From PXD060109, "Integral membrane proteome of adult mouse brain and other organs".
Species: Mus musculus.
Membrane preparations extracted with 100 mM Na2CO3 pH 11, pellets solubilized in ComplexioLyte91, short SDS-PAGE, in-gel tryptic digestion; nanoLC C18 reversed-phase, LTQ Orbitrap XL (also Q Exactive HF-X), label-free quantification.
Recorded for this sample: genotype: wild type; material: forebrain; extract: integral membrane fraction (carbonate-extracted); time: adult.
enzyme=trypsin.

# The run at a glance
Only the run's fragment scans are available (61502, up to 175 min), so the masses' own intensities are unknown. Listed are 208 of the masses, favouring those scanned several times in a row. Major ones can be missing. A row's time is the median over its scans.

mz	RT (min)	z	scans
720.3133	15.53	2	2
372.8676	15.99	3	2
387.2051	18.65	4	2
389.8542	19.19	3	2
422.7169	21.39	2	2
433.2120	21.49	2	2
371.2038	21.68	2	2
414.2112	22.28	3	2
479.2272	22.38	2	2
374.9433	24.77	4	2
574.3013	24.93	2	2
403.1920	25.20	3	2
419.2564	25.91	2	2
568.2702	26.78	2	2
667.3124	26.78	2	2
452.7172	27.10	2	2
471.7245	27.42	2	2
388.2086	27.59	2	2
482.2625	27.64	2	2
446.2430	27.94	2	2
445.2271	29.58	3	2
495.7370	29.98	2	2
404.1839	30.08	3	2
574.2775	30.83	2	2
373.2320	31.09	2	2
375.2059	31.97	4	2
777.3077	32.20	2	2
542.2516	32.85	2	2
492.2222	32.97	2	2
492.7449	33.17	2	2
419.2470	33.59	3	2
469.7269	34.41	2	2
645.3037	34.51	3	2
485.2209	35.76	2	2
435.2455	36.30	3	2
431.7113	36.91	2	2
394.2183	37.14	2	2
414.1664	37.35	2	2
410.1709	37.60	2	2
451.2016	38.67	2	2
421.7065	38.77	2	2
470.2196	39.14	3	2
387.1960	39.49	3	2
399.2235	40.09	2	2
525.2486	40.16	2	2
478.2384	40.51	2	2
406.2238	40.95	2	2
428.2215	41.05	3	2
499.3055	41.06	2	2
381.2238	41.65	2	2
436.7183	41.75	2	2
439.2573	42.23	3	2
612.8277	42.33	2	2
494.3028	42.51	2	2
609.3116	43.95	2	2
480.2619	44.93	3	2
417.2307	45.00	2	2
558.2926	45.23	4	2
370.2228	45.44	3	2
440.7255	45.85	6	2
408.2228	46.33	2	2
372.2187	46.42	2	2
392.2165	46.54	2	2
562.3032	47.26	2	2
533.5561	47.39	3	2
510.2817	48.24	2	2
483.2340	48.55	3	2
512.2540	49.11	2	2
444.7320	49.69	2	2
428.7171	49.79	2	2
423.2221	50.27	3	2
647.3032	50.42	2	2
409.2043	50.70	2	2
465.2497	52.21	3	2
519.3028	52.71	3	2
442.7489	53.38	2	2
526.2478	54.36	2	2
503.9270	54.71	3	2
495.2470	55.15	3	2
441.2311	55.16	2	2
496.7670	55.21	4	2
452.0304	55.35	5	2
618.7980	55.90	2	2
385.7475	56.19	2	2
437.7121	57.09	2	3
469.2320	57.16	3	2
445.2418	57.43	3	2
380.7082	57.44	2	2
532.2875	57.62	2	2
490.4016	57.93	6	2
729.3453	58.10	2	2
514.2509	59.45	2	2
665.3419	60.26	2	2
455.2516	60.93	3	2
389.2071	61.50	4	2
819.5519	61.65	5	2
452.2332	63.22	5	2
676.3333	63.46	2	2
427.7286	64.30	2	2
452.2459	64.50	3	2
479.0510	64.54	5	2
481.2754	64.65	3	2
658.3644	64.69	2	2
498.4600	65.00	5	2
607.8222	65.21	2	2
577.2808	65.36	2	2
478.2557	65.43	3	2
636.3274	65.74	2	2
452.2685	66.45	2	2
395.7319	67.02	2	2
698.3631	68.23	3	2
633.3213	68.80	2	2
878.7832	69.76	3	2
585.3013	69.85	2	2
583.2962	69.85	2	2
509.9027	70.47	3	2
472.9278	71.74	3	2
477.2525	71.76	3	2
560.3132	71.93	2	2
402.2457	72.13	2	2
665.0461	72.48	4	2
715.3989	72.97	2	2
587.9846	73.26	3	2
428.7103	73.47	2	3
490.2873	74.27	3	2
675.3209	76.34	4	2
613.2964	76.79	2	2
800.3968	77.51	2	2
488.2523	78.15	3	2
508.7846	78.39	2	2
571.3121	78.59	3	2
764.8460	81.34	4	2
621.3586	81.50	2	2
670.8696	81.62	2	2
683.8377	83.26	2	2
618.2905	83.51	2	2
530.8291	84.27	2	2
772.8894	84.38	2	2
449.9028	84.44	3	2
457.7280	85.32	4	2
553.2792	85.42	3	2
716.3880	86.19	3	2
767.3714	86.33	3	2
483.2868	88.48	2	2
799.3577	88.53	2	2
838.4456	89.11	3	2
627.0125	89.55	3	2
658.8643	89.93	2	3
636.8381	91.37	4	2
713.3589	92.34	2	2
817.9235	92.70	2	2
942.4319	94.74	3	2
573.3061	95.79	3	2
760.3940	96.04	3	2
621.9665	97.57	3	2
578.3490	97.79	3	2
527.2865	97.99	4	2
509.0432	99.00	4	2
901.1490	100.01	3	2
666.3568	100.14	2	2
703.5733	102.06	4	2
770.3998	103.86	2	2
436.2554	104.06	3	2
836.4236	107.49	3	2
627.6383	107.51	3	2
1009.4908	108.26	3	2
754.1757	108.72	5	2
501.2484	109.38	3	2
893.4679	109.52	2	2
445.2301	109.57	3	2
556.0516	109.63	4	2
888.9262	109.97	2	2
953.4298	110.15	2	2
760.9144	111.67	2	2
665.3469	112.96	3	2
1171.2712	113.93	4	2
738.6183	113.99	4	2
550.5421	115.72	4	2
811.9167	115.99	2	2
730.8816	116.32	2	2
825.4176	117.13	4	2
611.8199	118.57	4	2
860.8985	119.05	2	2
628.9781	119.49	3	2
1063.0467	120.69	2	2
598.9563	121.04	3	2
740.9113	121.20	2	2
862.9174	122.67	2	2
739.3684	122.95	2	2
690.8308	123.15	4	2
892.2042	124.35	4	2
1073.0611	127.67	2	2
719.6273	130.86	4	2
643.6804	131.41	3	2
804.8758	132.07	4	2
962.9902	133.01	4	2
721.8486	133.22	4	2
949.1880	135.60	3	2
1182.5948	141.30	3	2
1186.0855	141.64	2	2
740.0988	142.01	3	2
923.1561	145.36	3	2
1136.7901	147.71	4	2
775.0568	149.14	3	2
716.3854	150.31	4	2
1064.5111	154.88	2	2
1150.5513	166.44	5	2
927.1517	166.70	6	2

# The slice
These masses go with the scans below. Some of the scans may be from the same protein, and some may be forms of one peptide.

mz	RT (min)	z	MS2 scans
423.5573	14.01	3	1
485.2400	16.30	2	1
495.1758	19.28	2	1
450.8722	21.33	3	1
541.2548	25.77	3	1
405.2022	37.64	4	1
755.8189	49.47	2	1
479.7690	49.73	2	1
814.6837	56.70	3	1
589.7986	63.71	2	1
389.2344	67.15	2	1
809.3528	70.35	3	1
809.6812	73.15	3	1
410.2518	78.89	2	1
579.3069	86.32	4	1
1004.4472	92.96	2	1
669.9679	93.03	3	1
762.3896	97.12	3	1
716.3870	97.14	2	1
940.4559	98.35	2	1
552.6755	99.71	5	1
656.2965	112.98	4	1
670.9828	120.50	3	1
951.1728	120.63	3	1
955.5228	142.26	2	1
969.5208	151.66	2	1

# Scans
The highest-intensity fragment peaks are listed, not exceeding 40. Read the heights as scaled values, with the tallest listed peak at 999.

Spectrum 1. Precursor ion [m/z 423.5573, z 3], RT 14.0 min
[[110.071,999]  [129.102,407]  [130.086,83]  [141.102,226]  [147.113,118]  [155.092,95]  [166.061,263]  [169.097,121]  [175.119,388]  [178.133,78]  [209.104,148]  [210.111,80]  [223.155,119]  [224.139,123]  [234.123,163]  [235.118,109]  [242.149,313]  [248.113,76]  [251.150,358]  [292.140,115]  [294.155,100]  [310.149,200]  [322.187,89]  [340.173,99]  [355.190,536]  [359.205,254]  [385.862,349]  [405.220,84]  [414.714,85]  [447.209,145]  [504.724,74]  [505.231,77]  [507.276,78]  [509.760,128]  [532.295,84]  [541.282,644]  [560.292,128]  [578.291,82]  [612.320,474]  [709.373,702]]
Fragment assignments:
- 175.119: y1 +R
- 541.282: y5
- 612.320: y6 +A
- 709.373: y7 +P
- 355.190: y7++
- 509.760: y10++ +ATH
- 578.291: y11++ +H
- 385.862: y11+++
- 251.150: b2 +LH
- 322.187: b3 +A
- 560.292: b5 +TH
- 234.123: y4-NH3++
- 414.714: y8-H2O++
- 405.220: b4-H2O
- 223.155: a2
- 532.295: a5
- 141.102: internal PA-CO
- 169.097: internal PA
- 209.104: internal HA
- 235.118: internal HP
- 292.140: internal HAT-H2O
- 310.149: internal HAT
- 447.209: internal HATH
- 110.071: imm H
Likeliest peptide: LHATHPAGTAHR
P(correct): 0.99
Source protein: Transmembrane protein 132A (Tmem132a, Q922P8)

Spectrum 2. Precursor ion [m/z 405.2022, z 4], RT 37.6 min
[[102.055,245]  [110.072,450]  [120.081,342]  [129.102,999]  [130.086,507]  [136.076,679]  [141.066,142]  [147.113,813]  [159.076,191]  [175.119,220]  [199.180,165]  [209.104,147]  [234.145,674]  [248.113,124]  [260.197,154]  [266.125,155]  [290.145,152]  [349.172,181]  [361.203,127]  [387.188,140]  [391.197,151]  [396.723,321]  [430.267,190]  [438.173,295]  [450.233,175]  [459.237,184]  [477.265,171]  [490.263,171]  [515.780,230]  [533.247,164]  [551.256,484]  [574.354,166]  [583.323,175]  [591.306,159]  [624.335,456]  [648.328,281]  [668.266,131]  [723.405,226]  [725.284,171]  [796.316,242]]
Fragment assignments:
- 147.113: y1 +K
- 234.145: y2 +S
- 349.172: y3 +D
- 477.265: y4 +K
- 624.335: y5 +F
- 723.405: y6 +V
- 130.086: y1-NH3
- 129.102: a2
- 209.104: internal AH
- 266.125: internal GAH
- 391.197: internal FKD
- 490.263: internal VFKD
- 102.055: imm E
- 110.072: imm H
- 120.081: imm F
Likeliest peptide: VGAHGSEEGAVFKDSK
P(correct): 0.90
Source protein: Cytoskeleton-associated protein 4 (Ckap4, Q8BMK4)

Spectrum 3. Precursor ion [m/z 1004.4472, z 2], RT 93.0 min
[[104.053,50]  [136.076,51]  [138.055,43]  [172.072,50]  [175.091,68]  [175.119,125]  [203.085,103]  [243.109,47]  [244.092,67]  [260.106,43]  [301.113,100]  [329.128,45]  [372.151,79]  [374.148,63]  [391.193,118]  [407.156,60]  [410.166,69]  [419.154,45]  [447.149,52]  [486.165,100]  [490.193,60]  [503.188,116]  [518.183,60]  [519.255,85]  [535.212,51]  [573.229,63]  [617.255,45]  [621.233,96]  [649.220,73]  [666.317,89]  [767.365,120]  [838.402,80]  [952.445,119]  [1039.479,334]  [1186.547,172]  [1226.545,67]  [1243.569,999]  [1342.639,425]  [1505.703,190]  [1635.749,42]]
Fragment assignments:
- 175.119: y1 +R
- 391.193: y3 +SE
- 519.255: y4 +Q
- 666.317: y5 +F
- 767.365: y6 +T
- 838.402: y7 +A
- 952.445: y8 +N
- 1039.479: y9 +S
- 1186.547: y10 +F
- 1243.569: y11 +G
- 1342.639: y12 +V
- 1505.703: y13 +Y
- 203.085: b2 +MA
- 260.106: b3 +G
- 374.148: b4 +N
- 503.188: b5 +E
- 1226.545: y11-NH3
- 486.165: b5-NH3
- 649.220: b6-NH3
- 175.091: a2
- 172.072: internal GN
- 243.109: internal AGN
- 244.092: internal NE
- 301.113: internal GNE
- 372.151: internal AGNE
- 407.156: internal NEY
- 104.053: imm M
- 136.076: imm Y
Likeliest peptide: MAGNEYVGFSNATFQSER
P(correct): 0.99
Source protein: Glutaminase kidney isoform, mitochondrial (Gls, D3Z7P3)

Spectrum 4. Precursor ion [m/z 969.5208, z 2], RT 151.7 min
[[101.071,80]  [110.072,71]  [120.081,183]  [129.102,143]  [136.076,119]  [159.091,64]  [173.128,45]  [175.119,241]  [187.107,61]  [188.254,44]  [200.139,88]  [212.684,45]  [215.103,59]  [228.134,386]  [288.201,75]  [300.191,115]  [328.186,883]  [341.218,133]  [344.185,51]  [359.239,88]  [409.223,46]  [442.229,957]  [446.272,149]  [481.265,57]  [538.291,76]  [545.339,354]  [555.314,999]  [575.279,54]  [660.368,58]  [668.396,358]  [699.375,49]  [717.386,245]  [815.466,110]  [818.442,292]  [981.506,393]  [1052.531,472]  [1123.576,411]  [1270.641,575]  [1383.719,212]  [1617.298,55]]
Fragment assignments:
- 175.119: y1 +R
- 288.201: y2 +L
- 359.239: y3 +A
- 446.272: y4 +S
- 545.339: y5 +V
- 660.368: y6 +D
- 717.386: y7 +G
- 818.442: y8 +T
- 981.506: y9 +Y
- 1052.531: y10 +A
- 1123.576: y11 +A
- 1270.641: y12 +F
- 1383.719: y13 +L
- 215.103: b2 +[+27.9949]-SV
- 328.186: b3 +I
- 442.229: b4 +N
- 555.314: b5 +L
- 668.396: b6 +L
- 815.466: b7 +F
- 699.375: y7-H2O
- 538.291: b5-NH3
- 187.107: a2
- 300.191: a3
- 200.139: internal IN-CO
- 228.134: internal IN
- 341.218: internal INL
- 120.081: imm F
- 136.076: imm Y
Likeliest peptide: [+27.9949]-SVINLLFAAYTGDVSALR
P(correct): 0.85
Source protein: Glutaminase kidney isoform, mitochondrial (Gls, D3Z7P3)

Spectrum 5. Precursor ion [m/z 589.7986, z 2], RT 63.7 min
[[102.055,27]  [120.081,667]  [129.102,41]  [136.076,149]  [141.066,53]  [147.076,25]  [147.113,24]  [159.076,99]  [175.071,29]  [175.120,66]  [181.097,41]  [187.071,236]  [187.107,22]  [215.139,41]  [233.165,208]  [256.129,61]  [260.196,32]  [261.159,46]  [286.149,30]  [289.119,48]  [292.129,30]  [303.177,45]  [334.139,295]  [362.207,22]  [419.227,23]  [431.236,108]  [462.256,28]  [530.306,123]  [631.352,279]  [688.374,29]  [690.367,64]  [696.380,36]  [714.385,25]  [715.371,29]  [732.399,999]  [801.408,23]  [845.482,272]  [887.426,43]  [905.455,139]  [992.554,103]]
Fragment assignments:
- 147.113: y1 +K
- 260.196: y2 +L
- 462.256: y4 +SD
- 690.367: y6 +VE
- 905.455: y8 +SQ
- 175.071: b2 +SS
- 129.102: y1-H2O
- 256.129: b3-H2O
- 147.076: a2
- 102.055: imm E
Likeliest peptide: SSVSQVESDLK
P(correct): 0.90
Source protein: Cytoskeleton-associated protein 4 (Ckap4, Q8BMK4)

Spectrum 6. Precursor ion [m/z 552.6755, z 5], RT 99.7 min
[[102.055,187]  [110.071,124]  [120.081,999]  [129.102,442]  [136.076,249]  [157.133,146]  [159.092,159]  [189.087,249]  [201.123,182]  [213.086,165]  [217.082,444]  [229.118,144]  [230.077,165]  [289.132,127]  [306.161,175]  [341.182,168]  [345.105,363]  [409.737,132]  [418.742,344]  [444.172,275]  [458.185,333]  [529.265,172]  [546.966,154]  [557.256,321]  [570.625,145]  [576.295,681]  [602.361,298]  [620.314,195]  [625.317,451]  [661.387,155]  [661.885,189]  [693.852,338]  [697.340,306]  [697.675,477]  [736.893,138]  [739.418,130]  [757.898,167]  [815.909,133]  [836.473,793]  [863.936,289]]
Fragment assignments:
- 602.361: y5
- 739.418: y6 +H
- 836.473: y7 +P
- 418.742: y7++
- 620.314: y11++
- 693.852: y12++ +F
- 757.898: y13++ +K
- 863.936: y15++ +PD
- 576.295: y15+++
- 625.317: y16+++ +F
- 697.340: y18+++ +SE
- 444.172: b4
- 557.256: b5 +L
- 129.102: y1-H2O
- 409.737: y7-H2O++
- 529.265: a5
- 189.087: internal SE-CO
- 201.123: internal IS
- 213.086: internal PD
- 217.082: internal SE
- 229.118: internal DL
- 230.077: internal ND
- 341.182: internal PDK
- 345.105: internal NDD
- 458.185: internal NDDL
- 102.055: imm E
- 110.071: imm H
- 120.081: imm F
- 697.675: y18+++ isotope
Likeliest peptide: VNDDLISEFPDKFGSC[+57.0215]VPHTTRPK
P(correct): 0.90
Source protein: Disks large homolog 1 (Dlg1, Q811D0)

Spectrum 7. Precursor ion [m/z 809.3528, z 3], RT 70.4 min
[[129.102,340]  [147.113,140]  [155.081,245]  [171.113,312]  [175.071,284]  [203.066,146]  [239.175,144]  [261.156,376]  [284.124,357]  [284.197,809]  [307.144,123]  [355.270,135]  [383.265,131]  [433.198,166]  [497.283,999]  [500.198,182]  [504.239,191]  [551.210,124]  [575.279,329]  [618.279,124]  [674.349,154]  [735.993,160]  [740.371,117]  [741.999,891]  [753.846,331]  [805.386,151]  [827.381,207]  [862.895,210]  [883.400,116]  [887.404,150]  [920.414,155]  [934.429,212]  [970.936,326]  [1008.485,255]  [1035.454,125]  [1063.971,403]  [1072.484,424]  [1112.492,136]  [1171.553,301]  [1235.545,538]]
Fragment assignments:
- 147.113: y1 +K
- 261.156: y2 +N
- 433.198: y4 +GD
- 504.239: y5 +A
- 575.279: y6 +A
- 674.349: y7 +V
- 805.386: y8 +M
- 934.429: y9 +E
- 753.846: y15++
- 827.381: y16++ +F
- 862.895: y17++ +A
- 920.414: y18++ +D
- 970.936: y19++ +T
- 1035.454: y20++ +E
- 1063.971: y21++ +G
- 1112.492: y22++ +P
- 741.999: y22+++
- 203.066: b2 +DS
- 129.102: y1-H2O
- 175.071: a2
- 284.124: internal PGE
- 500.198: internal PGETD
Likeliest peptide: DSPGETDAFGNSEGKEMVAAGDNK
P(correct): 0.99
Source protein: Glutaminase kidney isoform, mitochondrial (Gls, D3Z7P3)

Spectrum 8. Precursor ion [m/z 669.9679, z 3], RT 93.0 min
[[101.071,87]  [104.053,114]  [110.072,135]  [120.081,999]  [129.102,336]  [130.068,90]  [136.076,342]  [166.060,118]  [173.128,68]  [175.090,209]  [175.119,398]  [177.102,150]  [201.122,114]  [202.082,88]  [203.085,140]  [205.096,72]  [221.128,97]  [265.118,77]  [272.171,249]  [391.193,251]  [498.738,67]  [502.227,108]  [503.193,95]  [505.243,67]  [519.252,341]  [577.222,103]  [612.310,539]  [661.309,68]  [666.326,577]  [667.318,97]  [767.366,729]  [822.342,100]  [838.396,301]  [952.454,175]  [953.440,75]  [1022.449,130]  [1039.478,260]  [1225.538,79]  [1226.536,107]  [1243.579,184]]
Same neutral mass as scan 3, at another charge and at about the same time. The peaks in common include scan 3's y3, y4, y5, y6, y7, y8, y9 and y11.
Fragment assignments:
- 175.119: y1 +R
- 391.193: y3 +SE
- 519.252: y4 +Q
- 666.326: y5 +F
- 767.366: y6 +T
- 838.396: y7 +A
- 952.454: y8 +N
- 1039.478: y9 +S
- 1243.579: y11 +GF
- 203.085: b2 +MA
- 503.193: b5 +GNE
- 822.342: b8 +YVG
- 502.227: y4-NH3
- 1022.449: y9-NH3
- 1226.536: y11-NH3
- 175.090: a2
- 177.102: internal GF-CO
- 202.082: internal SN
- 205.096: internal GF
- 101.071: imm Q
- 104.053: imm M
- 120.081: imm F
- 136.076: imm Y
Likeliest peptide: MAGNEYVGFSNATFQSER
P(correct): 0.99
Source protein: Glutaminase kidney isoform, mitochondrial (Gls, D3Z7P3)

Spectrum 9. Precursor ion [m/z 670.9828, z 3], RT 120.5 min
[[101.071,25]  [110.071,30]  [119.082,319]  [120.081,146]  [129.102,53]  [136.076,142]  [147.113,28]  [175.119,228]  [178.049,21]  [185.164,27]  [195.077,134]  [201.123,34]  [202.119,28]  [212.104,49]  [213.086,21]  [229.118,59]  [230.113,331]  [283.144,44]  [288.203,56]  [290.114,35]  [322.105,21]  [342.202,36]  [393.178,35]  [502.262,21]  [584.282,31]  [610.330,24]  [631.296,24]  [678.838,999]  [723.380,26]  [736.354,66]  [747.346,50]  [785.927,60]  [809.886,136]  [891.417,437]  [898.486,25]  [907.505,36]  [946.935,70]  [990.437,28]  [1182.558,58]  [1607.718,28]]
Fragment assignments:
- 175.119: y1 +R
- 584.282: y4 +FFD
- 747.346: y5 +Y
- 990.437: y7 +NE
- 678.838: y10++ +PLR
- 736.354: y11++ +D
- 809.886: y12++ +F
- 891.417: y13++ +Y
- 230.113: b2 +TQ
- 393.178: b3 +Y
- 946.935: y14-NH3++
- 212.104: b2-H2O
- 213.086: b2-NH3
- 202.119: a2
- 610.330: internal PLRNE
- 101.071: imm Q
- 120.081: imm F
- 136.076: imm Y
Likeliest peptide: TQYFDPLRNEYFFDR
P(correct): 0.99
Source protein: Potassium voltage-gated channel subfamily A member 4 (Kcna4, Q61423)

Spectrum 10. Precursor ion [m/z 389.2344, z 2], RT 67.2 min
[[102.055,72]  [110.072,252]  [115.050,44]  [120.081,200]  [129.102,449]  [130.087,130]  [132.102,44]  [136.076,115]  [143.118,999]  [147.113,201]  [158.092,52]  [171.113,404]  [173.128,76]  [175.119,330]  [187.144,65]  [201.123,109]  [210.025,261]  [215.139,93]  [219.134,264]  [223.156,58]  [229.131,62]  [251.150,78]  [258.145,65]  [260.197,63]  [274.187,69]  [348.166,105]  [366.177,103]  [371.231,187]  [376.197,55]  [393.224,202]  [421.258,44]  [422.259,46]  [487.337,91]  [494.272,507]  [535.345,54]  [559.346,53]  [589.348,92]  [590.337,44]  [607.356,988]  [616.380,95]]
Fragment assignments:
- 175.119: y1 +R
- 393.224: y3 +FA
- 494.272: y4 +T
- 607.356: y5 +L
- 171.113: b2 +AV
- 158.092: y1-NH3
- 229.131: y2-NH3
- 376.197: y3-NH3
- 589.348: y5-H2O
- 143.118: a2
- 187.144: internal LT-CO
- 215.139: internal LT
- 120.081: imm F
Likeliest peptide: AVLTFAR
P(correct): 0.98
Source protein: Cationic amino acid transporter 2 (Slc7a2, P18581)

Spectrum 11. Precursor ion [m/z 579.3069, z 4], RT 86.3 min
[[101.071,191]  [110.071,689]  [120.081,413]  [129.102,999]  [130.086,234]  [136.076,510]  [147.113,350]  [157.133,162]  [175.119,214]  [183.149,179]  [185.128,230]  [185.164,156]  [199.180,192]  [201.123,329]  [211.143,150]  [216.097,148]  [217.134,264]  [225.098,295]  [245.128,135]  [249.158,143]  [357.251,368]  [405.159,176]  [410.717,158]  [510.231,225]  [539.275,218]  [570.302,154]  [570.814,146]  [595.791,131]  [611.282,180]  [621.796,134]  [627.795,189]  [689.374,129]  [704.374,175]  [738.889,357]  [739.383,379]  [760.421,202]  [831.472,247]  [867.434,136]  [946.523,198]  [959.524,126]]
Fragment assignments:
- 147.113: y1 +K
- 357.251: y3 +PL
- 831.472: y7
- 959.524: y8 +Q
- 738.889: y12++
- 225.098: b2 +HS
- 510.231: b5 +IGD
- 611.282: b6 +T
- 739.383: b7 +K
- 621.796: b11++
- 129.102: y1-H2O
- 130.086: y1-NH3
- 410.717: b8-H2O++
- 183.149: internal PL-CO
- 201.123: internal SI
- 211.143: internal PL
- 216.097: internal QS
- 217.134: internal PF-CO
- 245.128: internal PF
- 405.159: internal PFC[+57.0215]
- 101.071: imm Q
- 110.071: imm H
- 120.081: imm F
Likeliest peptide: HSIGDTKVPFC[+57.0215]LQSC[+57.0215]VKPLK
P(correct): 0.99
Source protein: Glutaminase kidney isoform, mitochondrial (Gls, D3Z7P3)

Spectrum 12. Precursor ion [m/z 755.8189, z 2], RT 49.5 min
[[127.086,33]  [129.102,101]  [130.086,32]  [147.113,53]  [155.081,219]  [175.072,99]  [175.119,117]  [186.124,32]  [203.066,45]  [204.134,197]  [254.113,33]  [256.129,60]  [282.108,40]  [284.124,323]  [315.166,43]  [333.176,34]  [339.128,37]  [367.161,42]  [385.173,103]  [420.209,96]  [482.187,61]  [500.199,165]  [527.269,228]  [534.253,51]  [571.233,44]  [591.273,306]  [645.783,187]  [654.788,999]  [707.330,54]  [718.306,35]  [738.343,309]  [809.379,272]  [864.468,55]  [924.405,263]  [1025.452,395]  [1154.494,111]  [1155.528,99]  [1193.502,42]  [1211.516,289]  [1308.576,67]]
Compared with scan 7, the neutral mass is about 915.41 Da lighter. Shared peaks include scan 7's b2 and y1. Shifted by that mass, divided by the ion's charge: that scan's y22++ to 654.788 (y13++ here).
Fragment assignments:
- 147.113: y1 +K
- 204.134: y2 +G
- 333.176: y3 +E
- 420.209: y4 +S
- 534.253: y5 +N
- 591.273: y6 +G
- 738.343: y7 +F
- 809.379: y8 +A
- 924.405: y9 +D
- 1025.452: y10 +T
- 1154.494: y11 +E
- 1211.516: y12 +G
- 1308.576: y13 +P
- 654.788: y13++
- 203.066: b2 +DS
- 129.102: y1-H2O
- 130.086: y1-NH3
- 186.124: y2-H2O
- 315.166: y3-H2O
- 1193.502: y12-H2O
- 645.783: y13-H2O++
- 282.108: b3-H2O
- 339.128: b4-H2O
- 175.072: a2
- 127.086: internal PG-CO
- 155.081: internal PG
- 284.124: internal PGE
- 385.173: internal PGET
- 500.199: internal PGETD
- 571.233: internal PGETDA
Likeliest peptide: DSPGETDAFGNSEGK
P(correct): 0.99
Source protein: Glutaminase kidney isoform, mitochondrial (Gls, D3Z7P3)

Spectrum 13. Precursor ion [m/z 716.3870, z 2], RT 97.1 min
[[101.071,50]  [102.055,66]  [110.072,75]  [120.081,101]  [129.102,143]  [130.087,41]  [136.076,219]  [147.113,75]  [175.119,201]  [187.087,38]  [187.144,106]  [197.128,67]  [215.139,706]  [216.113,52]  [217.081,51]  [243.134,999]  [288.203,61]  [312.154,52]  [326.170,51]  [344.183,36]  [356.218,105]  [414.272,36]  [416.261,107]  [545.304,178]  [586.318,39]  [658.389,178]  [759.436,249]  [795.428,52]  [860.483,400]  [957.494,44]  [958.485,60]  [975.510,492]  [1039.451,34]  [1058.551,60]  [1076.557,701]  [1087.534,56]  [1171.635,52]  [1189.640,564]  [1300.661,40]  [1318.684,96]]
Fragment assignments:
- 175.119: y1 +R
- 288.203: y2 +I
- 416.261: y3 +Q
- 545.304: y4 +E
- 658.389: y5 +L
- 759.436: y6 +T
- 860.483: y7 +T
- 975.510: y8 +D
- 1076.557: y9 +T
- 1189.640: y10 +L
- 1318.684: y11 +E
- 243.134: b2 +IE
- 356.218: b3 +L
- 957.494: y8-H2O
- 958.485: y8-NH3
- 1058.551: y9-H2O
- 1171.635: y10-H2O
- 586.318: y10-H2O++
- 215.139: a2
- 217.081: internal TD
- 326.170: internal ELT-H2O
- 344.183: internal ELT
- 101.071: imm Q
- 102.055: imm E
Likeliest peptide: IELTDTTLEQIR
P(correct): 0.99
Source protein: Transmembrane protein 132A (Tmem132a, Q922P8)

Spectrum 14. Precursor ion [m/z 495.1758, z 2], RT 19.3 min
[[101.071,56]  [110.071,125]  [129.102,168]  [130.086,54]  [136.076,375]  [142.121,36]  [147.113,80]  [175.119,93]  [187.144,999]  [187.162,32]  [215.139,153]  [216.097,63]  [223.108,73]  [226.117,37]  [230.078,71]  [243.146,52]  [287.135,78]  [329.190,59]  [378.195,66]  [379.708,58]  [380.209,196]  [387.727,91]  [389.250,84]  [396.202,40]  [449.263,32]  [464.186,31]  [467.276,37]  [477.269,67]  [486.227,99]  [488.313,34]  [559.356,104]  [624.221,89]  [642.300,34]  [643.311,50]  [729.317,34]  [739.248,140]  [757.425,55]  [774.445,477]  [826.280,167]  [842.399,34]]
Fragment assignments:
- 175.119: y1 +R
- 464.186: y3 +C[+57.0215]E
- 624.221: y4 +C[+57.0215]
- 739.248: y5 +D
- 826.280: y6 +S
- 287.135: y2-NH3
- 223.108: a2
- 136.076: imm Y
Likeliest peptide: YSDC[+57.0215]C[+57.0215]ER
P(correct): 0.99
Source protein: Potassium voltage-gated channel subfamily A member 4 (Kcna4, Q61423)

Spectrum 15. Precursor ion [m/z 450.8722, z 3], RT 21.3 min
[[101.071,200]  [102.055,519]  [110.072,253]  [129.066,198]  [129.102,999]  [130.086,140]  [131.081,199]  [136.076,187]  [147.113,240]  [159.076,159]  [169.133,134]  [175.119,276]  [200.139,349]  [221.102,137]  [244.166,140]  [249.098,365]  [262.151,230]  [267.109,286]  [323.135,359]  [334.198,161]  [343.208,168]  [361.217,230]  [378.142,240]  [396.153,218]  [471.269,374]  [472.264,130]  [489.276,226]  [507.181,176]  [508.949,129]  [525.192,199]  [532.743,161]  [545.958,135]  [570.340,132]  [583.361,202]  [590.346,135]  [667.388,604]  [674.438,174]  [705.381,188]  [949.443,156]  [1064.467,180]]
Fragment assignments:
- 147.113: y1 +K
- 590.346: y5
- 705.381: y6 +D
- 949.443: y8 +DE
- 1064.467: y9 +D
- 532.743: y9++
- 129.066: b2 +AG
- 129.102: y1-H2O
- 130.086: y1-NH3
- 101.071: a2
- 102.055: imm E
Likeliest peptide: AGSADDEDSDIKK
P(correct): 0.99
Source protein: Ras-specific guanine nucleotide-releasing factor 1 (Rasgrf1, P27671)

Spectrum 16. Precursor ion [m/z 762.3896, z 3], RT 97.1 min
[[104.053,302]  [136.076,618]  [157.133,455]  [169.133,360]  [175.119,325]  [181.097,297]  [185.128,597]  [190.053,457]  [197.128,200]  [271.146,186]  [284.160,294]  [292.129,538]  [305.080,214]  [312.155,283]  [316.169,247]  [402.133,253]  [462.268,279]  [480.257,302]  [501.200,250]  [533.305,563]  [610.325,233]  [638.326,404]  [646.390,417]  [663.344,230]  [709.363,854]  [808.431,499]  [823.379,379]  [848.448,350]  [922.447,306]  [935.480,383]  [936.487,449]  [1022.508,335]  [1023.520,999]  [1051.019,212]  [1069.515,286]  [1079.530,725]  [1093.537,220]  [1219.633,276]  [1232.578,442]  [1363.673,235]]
Fragment assignments:
- 175.119: y1 +R
- 462.268: y4 +STV
- 533.305: y5 +A
- 646.390: y6 +L
- 848.448: y8 +SD
- 935.480: y9 +S
- 1022.508: y10 +S
- 1079.530: y11 +G
- 1363.673: y14 +GNL
- 1051.019: y20++
- 185.128: b2 +LA
- 316.169: b3 +M
- 1093.537: b10
- 157.133: a2
- 104.053: imm M
- 936.487: y9 isotope
Likeliest peptide: LAMLQEHVGNLGSSSDLASTVR
P(correct): 0.99
Source protein: Cytoskeleton-associated protein 4 (Ckap4, Q8BMK4)

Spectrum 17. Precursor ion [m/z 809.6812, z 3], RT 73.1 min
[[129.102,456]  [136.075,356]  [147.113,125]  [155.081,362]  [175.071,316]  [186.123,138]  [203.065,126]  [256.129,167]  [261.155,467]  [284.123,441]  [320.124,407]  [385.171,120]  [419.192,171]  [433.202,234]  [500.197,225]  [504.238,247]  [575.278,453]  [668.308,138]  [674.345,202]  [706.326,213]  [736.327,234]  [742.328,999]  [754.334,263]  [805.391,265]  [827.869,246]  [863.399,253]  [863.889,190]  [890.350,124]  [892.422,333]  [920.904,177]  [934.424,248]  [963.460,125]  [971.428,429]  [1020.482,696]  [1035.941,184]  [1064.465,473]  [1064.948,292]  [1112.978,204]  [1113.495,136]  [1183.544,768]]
Against scan 7, the neutral mass is about 0.99 Da heavier. Shared peaks include that scan's y1, y2, y4, y5, y6, y7, y8 and y9. Moved by the same mass, divided by the ion's charge: scan 7's y15++ to 754.334, y16++ to 827.869, y17++ to 863.399, y18++ to 920.904, y19++ to 971.428.
Fragment assignments:
- 147.113: y1 +K
- 261.155: y2 +N
- 433.202: y4 +GD
- 504.238: y5 +A
- 575.278: y6 +A
- 674.345: y7 +V
- 805.391: y8 +M
- 934.424: y9 +E
- 668.308: y13++
- 754.334: y15++ +GN[+0.9840]
- 827.869: y16++ +F
- 863.399: y17++ +A
- 920.904: y18++ +D
- 971.428: y19++ +T
- 1035.941: y20++ +E
- 1064.465: y21++ +G
- 1112.978: y22++ +P
- 742.328: y22+++
- 203.065: b2 +DS
- 129.102: y1-H2O
- 175.071: a2
- 155.081: internal PG
- 186.123: internal GK
- 284.123: internal PGE
- 320.124: internal FGN[+0.9840]
- 385.171: internal PGET
- 500.197: internal PGETD
Likeliest peptide: DSPGETDAFGN[+0.9840]SEGKEMVAAGDNK
P(correct): 0.95
Source protein: Glutaminase kidney isoform, mitochondrial (Gls, D3Z7P3)

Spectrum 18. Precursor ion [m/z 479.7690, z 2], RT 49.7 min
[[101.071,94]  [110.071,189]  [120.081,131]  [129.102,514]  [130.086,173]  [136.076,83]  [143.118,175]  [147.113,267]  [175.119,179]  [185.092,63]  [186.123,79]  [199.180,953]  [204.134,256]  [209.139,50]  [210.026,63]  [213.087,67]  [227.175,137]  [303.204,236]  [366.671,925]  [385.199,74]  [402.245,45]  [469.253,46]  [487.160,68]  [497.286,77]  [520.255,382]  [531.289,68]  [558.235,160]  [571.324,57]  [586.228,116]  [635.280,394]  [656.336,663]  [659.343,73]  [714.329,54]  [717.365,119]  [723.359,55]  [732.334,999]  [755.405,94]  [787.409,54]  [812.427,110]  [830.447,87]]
Fragment assignments: no assignments
Likeliest peptide: no confident match

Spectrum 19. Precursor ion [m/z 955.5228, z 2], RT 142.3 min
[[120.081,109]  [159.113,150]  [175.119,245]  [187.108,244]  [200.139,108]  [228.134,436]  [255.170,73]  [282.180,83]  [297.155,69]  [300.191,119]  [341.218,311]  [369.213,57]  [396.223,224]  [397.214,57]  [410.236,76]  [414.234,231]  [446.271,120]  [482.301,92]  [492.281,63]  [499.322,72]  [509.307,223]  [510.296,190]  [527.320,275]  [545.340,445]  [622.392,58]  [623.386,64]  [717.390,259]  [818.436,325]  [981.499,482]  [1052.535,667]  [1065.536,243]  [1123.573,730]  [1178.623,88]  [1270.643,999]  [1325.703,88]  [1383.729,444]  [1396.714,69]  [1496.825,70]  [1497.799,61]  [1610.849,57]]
Relative to scan 4, this peptide measures about 28.00 Da lighter. Shared peaks include that scan's y5, y7, y8, y9, y10, y11, y12 and y13. Shifted by that mass: scan 4's b2 to 187.108, b3 to 300.191, b4 to 414.234, b5 to 527.320.
Fragment assignments:
- 175.119: y1 +R
- 446.271: y4 +SAL
- 545.340: y5 +V
- 717.390: y7 +GD
- 818.436: y8 +T
- 981.499: y9 +Y
- 1052.535: y10 +A
- 1123.573: y11 +A
- 1270.643: y12 +F
- 1383.729: y13 +L
- 1610.849: y15 +NL
- 187.108: b2 +SV
- 300.191: b3 +I
- 414.234: b4 +N
- 527.320: b5 +L
- 282.180: b3-H2O
- 396.223: b4-H2O
- 509.307: b5-H2O
- 510.296: b5-NH3
- 622.392: b6-H2O
- 159.113: a2
- 499.322: a5
- 200.139: internal IN-CO
- 228.134: internal IN
- 341.218: internal INL
- 120.081: imm F
Likeliest peptide: SVINLLFAAYTGDVSALR
P(correct): 0.99
Source protein: Glutaminase kidney isoform, mitochondrial (Gls, D3Z7P3)

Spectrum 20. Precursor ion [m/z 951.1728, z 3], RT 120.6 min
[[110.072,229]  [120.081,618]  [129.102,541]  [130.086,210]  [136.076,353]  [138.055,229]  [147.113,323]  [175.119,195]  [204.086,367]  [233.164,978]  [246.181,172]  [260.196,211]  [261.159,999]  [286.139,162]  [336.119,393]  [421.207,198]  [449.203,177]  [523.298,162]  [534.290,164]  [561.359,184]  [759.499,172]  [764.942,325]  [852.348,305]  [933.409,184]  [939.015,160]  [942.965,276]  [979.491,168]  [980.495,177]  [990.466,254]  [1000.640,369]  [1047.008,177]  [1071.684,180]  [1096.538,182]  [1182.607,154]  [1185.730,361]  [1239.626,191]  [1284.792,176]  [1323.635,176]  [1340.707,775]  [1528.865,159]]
Fragment assignments:
- 147.113: y1 +K
- 260.196: y2 +I
- 561.359: y5 +TSL
- 759.499: y7 +VV
- 1000.640: y10 +GAI
- 1071.684: y11 +A
- 1185.730: y12 +N
- 1284.792: y13 +V
- 1528.865: y15 +PM[+15.9949]
- 764.942: y15++
- 939.015: y18++ +PHN
- 1182.607: y22++
- 1239.626: y23++ +N
- 261.159: b2 +LF
- 1323.635: b11
- 990.466: b18++
- 1047.008: b19++ +I
- 1096.538: b20++ +V
- 129.102: y1-H2O
- 130.086: y1-NH3
- 233.164: a2
- 110.072: imm H
- 120.081: imm F
Likeliest peptide: LFLNEDDKPHNPM[+15.9949]VNAGAIVVTSLIK
P(correct): 0.99
Source protein: Glutaminase kidney isoform, mitochondrial (Gls, D3Z7P3)

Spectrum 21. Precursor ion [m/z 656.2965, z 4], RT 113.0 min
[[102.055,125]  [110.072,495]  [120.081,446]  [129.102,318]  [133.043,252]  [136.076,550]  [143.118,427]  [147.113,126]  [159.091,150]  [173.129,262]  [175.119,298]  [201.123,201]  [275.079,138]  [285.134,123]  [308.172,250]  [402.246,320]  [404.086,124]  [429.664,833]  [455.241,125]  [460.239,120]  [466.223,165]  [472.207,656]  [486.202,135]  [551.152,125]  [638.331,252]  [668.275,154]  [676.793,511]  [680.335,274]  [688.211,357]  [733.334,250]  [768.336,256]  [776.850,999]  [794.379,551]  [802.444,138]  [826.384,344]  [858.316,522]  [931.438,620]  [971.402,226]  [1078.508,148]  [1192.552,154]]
Fragment assignments:
- 175.119: y1 +R
- 402.246: y3 +NL
- 680.335: y5 +YD
- 794.379: y6 +N
- 931.438: y7 +H
- 466.223: y7++
- 1078.508: y8 +F
- 1192.552: y9 +N
- 676.793: y10++ +C[+57.0215]
- 733.334: y11++ +L
- 776.850: y12++ +S
- 826.384: y13++ +V
- 308.172: b3 +GIH
- 455.241: b4 +F
- 858.316: b7 +C[+47.9847]HD
- 429.664: b7++
- 971.402: b8 +L
- 486.202: b8++
- 668.275: y10-NH3++
- 768.336: y12-NH3++
- 143.118: a2
- 173.129: internal SL-CO
- 201.123: internal SL
- 275.079: internal C[+57.0215]N
- 285.134: internal HF
- 404.086: internal C[+47.9847]HD
- 551.152: internal FC[+47.9847]HD
- 110.072: imm H
- 120.081: imm F
- 133.043: imm C(cam)
- 136.076: imm Y
Likeliest peptide: GIHFC[+47.9847]HDLVSLC[+57.0215]NFHNYDNLR
P(correct): 0.85
Source protein: Glutaminase kidney isoform, mitochondrial (Gls, D3Z7P3)

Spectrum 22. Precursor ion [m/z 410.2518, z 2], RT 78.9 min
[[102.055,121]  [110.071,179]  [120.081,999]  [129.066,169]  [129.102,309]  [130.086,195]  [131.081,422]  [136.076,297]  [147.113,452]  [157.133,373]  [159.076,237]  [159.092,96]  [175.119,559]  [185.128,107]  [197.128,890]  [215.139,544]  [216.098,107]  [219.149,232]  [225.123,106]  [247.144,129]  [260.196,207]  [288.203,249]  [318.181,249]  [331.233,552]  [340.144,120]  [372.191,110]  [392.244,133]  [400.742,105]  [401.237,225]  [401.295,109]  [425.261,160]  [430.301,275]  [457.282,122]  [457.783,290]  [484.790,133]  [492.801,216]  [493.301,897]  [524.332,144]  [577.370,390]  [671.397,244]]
Fragment assignments:
- 147.113: y1 +K
- 260.196: y2 +I
- 331.233: y3 +A
- 430.301: y4 +V
- 577.370: y5 +F
- 129.102: y1-H2O
- 130.086: y1-NH3
- 225.123: b2-H2O
- 372.191: b3-H2O
- 102.055: a1
- 215.139: a2
- 318.181: internal FVA
- 120.081: imm F
Likeliest peptide: EIFVAIK
P(correct): 0.95
Source protein: Ephrin type-B receptor 2 (Ephb2, P54763)

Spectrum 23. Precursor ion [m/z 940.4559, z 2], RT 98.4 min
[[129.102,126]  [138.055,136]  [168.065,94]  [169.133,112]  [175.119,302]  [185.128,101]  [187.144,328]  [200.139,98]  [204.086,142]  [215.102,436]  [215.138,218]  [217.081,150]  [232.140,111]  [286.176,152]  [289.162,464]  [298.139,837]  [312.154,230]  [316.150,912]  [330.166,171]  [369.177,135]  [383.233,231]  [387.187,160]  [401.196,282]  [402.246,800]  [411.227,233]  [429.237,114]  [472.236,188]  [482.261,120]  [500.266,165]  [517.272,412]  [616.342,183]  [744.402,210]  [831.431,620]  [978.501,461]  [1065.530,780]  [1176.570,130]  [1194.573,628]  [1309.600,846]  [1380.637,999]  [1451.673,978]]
Fragment assignments:
- 175.119: y1 +R
- 232.140: y2 +G
- 289.162: y3 +G
- 402.246: y4 +L
- 517.272: y5 +D
- 616.342: y6 +V
- 744.402: y7 +Q
- 831.431: y8 +S
- 978.501: y9 +F
- 1065.530: y10 +S
- 1194.573: y11 +E
- 1309.600: y12 +D
- 1380.637: y13 +A
- 1451.673: y14 +A
- 215.102: b2 +VD
- 316.150: b3 +T
- 429.237: b4 +I
- 500.266: b5 +A
- 1176.570: y11-H2O
- 298.139: b3-H2O
- 411.227: b4-H2O
- 482.261: b5-H2O
- 185.128: internal IA
- 187.144: internal TI-CO
- 215.138: internal TI
- 217.081: internal DT
- 286.176: internal TIA
- 312.154: internal DTI-H2O
- 330.166: internal DTI
Likeliest peptide: VDTIAADESFSQVDLGGR
P(correct): 0.99
Source protein: Ephrin type-B receptor 2 (Ephb2, P54763)

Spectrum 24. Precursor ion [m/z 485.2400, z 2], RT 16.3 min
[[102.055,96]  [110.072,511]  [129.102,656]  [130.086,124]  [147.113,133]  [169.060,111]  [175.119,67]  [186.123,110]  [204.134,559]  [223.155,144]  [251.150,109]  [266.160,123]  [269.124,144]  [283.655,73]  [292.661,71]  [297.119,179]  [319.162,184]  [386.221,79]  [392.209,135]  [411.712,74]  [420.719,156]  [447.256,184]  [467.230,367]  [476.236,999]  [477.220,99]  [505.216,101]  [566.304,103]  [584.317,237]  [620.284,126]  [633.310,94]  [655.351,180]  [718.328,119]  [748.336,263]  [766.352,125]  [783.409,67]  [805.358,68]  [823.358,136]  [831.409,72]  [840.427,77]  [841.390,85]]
Fragment assignments:
- 147.113: y1 +K
- 204.134: y2 +G
- 319.162: y3 +D
- 447.256: y4 +K
- 584.317: y5 +H
- 292.661: y5++
- 655.351: y6 +A
- 783.409: y8 +GA
- 392.209: y8++
- 840.427: y9 +G
- 420.719: y9++
- 766.352: b8
- 129.102: y1-H2O
- 130.086: y1-NH3
- 186.123: y2-H2O
- 566.304: y5-H2O
- 283.655: y5-H2O++
- 411.712: y9-H2O++
- 169.060: b2-H2O
- 297.119: b4-H2O
- 505.216: b6-H2O
- 633.310: b7-H2O
- 748.336: b8-H2O
- 805.358: b9-H2O
- 102.055: a1
- 476.236: parent-H2O++
- 266.160: internal HK
- 110.072: imm H
Likeliest peptide: EGGAAHKDGK
P(correct): 0.99
Source protein: Disks large homolog 1 (Dlg1, Q811D0)

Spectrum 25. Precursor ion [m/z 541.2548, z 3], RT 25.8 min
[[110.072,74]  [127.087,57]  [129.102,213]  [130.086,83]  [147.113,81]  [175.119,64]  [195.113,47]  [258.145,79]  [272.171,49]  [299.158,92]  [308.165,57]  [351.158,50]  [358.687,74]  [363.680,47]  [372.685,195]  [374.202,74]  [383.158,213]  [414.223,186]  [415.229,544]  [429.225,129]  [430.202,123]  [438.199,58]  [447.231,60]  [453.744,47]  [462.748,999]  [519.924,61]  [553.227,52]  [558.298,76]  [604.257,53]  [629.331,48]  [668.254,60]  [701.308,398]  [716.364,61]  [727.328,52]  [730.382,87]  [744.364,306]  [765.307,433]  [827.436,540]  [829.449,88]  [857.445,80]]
Fragment assignments:
- 147.113: y1 +K
- 438.199: y4 +M[+15.9949]GS
- 553.227: y5 +D
- 668.254: y6 +D
- 765.307: y7 +P
- 383.158: y7++
- 430.202: b4
- 558.298: b5 +K
- 308.165: b6++ +G
- 744.364: b7 +E
- 372.685: b7++
- 857.445: b8 +I
- 429.225: b8++
- 129.102: y1-H2O
- 130.086: y1-NH3
- 374.202: y4-CH4SO
- 604.257: y6-CH4SO
- 701.308: y7-CH4SO
- 351.158: y7-CH4SO++
- 299.158: b6-H2O++
- 727.328: b7-NH3
- 363.680: b7-H2O++
- 716.364: a7
- 829.449: a8
- 519.924: parent-CH4SO+++
Likeliest peptide: TRGDKGEIPDDM[+15.9949]GSK
P(correct): 0.99
Source protein: Disks large homolog 1 (Dlg1, Q811D0)

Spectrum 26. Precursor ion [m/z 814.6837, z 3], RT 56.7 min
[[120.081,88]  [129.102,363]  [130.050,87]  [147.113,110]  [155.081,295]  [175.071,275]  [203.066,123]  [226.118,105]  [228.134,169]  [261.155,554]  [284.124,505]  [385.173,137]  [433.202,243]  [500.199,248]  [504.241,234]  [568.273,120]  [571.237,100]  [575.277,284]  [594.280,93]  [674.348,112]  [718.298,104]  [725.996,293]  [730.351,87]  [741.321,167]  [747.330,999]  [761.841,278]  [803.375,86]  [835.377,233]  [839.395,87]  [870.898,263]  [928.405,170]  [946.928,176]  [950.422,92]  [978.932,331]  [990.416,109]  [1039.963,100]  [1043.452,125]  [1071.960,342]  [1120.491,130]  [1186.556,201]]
Against scan 7, the neutral mass is about 15.99 Da heavier. Recurring here: scan 7's b2, y1, y2, y4, y5, y6 and y7. Shifted by that mass, divided by the ion's charge: scan 7's y9 to 950.422, y15++ to 761.841, y16++ to 835.377, y17++ to 870.898, y18++ to 928.405.
Fragment assignments:
- 147.113: y1 +K
- 261.155: y2 +N
- 433.202: y4 +GD
- 504.241: y5 +A
- 575.277: y6 +A
- 674.348: y7 +V
- 950.422: y9 +EM[+15.9949]
- 568.273: y11++ +GK
- 761.841: y15++
- 835.377: y16++ +F
- 870.898: y17++ +A
- 928.405: y18++ +D
- 978.932: y19++ +T
- 1043.452: y20++ +E
- 1071.960: y21++ +G
- 1120.491: y22++ +P
- 747.330: y22+++
- 203.066: b2 +DS
- 129.102: y1-H2O
- 803.375: y8-H2O
- 946.928: y19-CH4SO++
- 1039.963: y21-CH4SO++
- 175.071: a2
- 155.081: internal PG
- 284.124: internal PGE
- 385.173: internal PGET
- 500.199: internal PGETD
- 571.237: internal PGETDA
- 120.081: imm F
Likeliest peptide: DSPGETDAFGNSEGKEM[+15.9949]VAAGDNK
P(correct): 0.99
Source protein: Glutaminase kidney isoform, mitochondrial (Gls, D3Z7P3)

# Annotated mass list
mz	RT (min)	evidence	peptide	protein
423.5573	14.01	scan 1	LHATHPAGTAHR	Tmem132a
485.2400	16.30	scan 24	EGGAAHKDGK	Dlg1
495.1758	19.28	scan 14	YSDC[+57.0215]C[+57.0215]ER	Kcna4
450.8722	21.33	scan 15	AGSADDEDSDIKK	Rasgrf1
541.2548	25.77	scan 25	TRGDKGEIPDDM[+15.9949]GSK	Dlg1
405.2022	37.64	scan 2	VGAHGSEEGAVFKDSK	Ckap4
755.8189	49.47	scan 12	DSPGETDAFGNSEGK	Gls
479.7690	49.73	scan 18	not assigned	-
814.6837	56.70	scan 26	DSPGETDAFGNSEGKEM[+15.9949]VAAGDNK	Gls
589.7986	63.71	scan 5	SSVSQVESDLK	Ckap4
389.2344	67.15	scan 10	AVLTFAR	Slc7a2
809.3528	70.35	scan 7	DSPGETDAFGNSEGKEMVAAGDNK	Gls
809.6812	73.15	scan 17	DSPGETDAFGN[+0.9840]SEGKEMVAAGDNK	Gls
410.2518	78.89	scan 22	EIFVAIK	Ephb2
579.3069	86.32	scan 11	HSIGDTKVPFC[+57.0215]LQSC[+57.0215]VKPLK	Gls
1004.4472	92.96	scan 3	MAGNEYVGFSNATFQSER	Gls
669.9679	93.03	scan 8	MAGNEYVGFSNATFQSER	Gls
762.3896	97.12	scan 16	LAMLQEHVGNLGSSSDLASTVR	Ckap4
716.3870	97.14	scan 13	IELTDTTLEQIR	Tmem132a
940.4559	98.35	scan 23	VDTIAADESFSQVDLGGR	Ephb2
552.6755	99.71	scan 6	VNDDLISEFPDKFGSC[+57.0215]VPHTTRPK	Dlg1
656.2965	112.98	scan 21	GIHFC[+47.9847]HDLVSLC[+57.0215]NFHNYDNLR	Gls
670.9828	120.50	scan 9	TQYFDPLRNEYFFDR	Kcna4
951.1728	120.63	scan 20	LFLNEDDKPHNPM[+15.9949]VNAGAIVVTSLIK	Gls
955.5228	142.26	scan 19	SVINLLFAAYTGDVSALR	Gls
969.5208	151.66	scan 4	[+27.9949]-SVINLLFAAYTGDVSALR	Gls

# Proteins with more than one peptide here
- Scans 1 and 13: 2 peptides of Transmembrane protein 132A (Tmem132a, Q922P8). These scans cover residues 158-169 and 495-506 of its 1018 residues.
- Scans 2, 5 and 16: 3 peptides of Cytoskeleton-associated protein 4 (Ckap4, Q8BMK4). These scans cover residues 362-377, 428-449 and 514-524 of its 575 residues.
- Scans 3, 4, 7, 8, 11, 12, 17, 19, 20, 21 and 26: 7 peptides of Glutaminase kidney isoform, mitochondrial (Gls, D3Z7P3). These scans cover residues 112-135, 278-297, 326-351, 370-387, 519-539 and 558-575 of its 674 residues.
- Scans 6, 24 and 25: 3 peptides of Disks large homolog 1 (Dlg1, Q811D0). These scans cover residues 355-364, 664-678 and 728-751 of its 905 residues.
- Scans 9 and 14: 2 peptides of Potassium voltage-gated channel subfamily A member 4 (Kcna4, Q61423). These scans cover residues 172-178 and 210-224 of its 654 residues.
- Scans 22 and 23: 2 peptides of Ephrin type-B receptor 2 (Ephb2, P54763). These scans cover residues 138-155 and 647-653 of its 986 residues.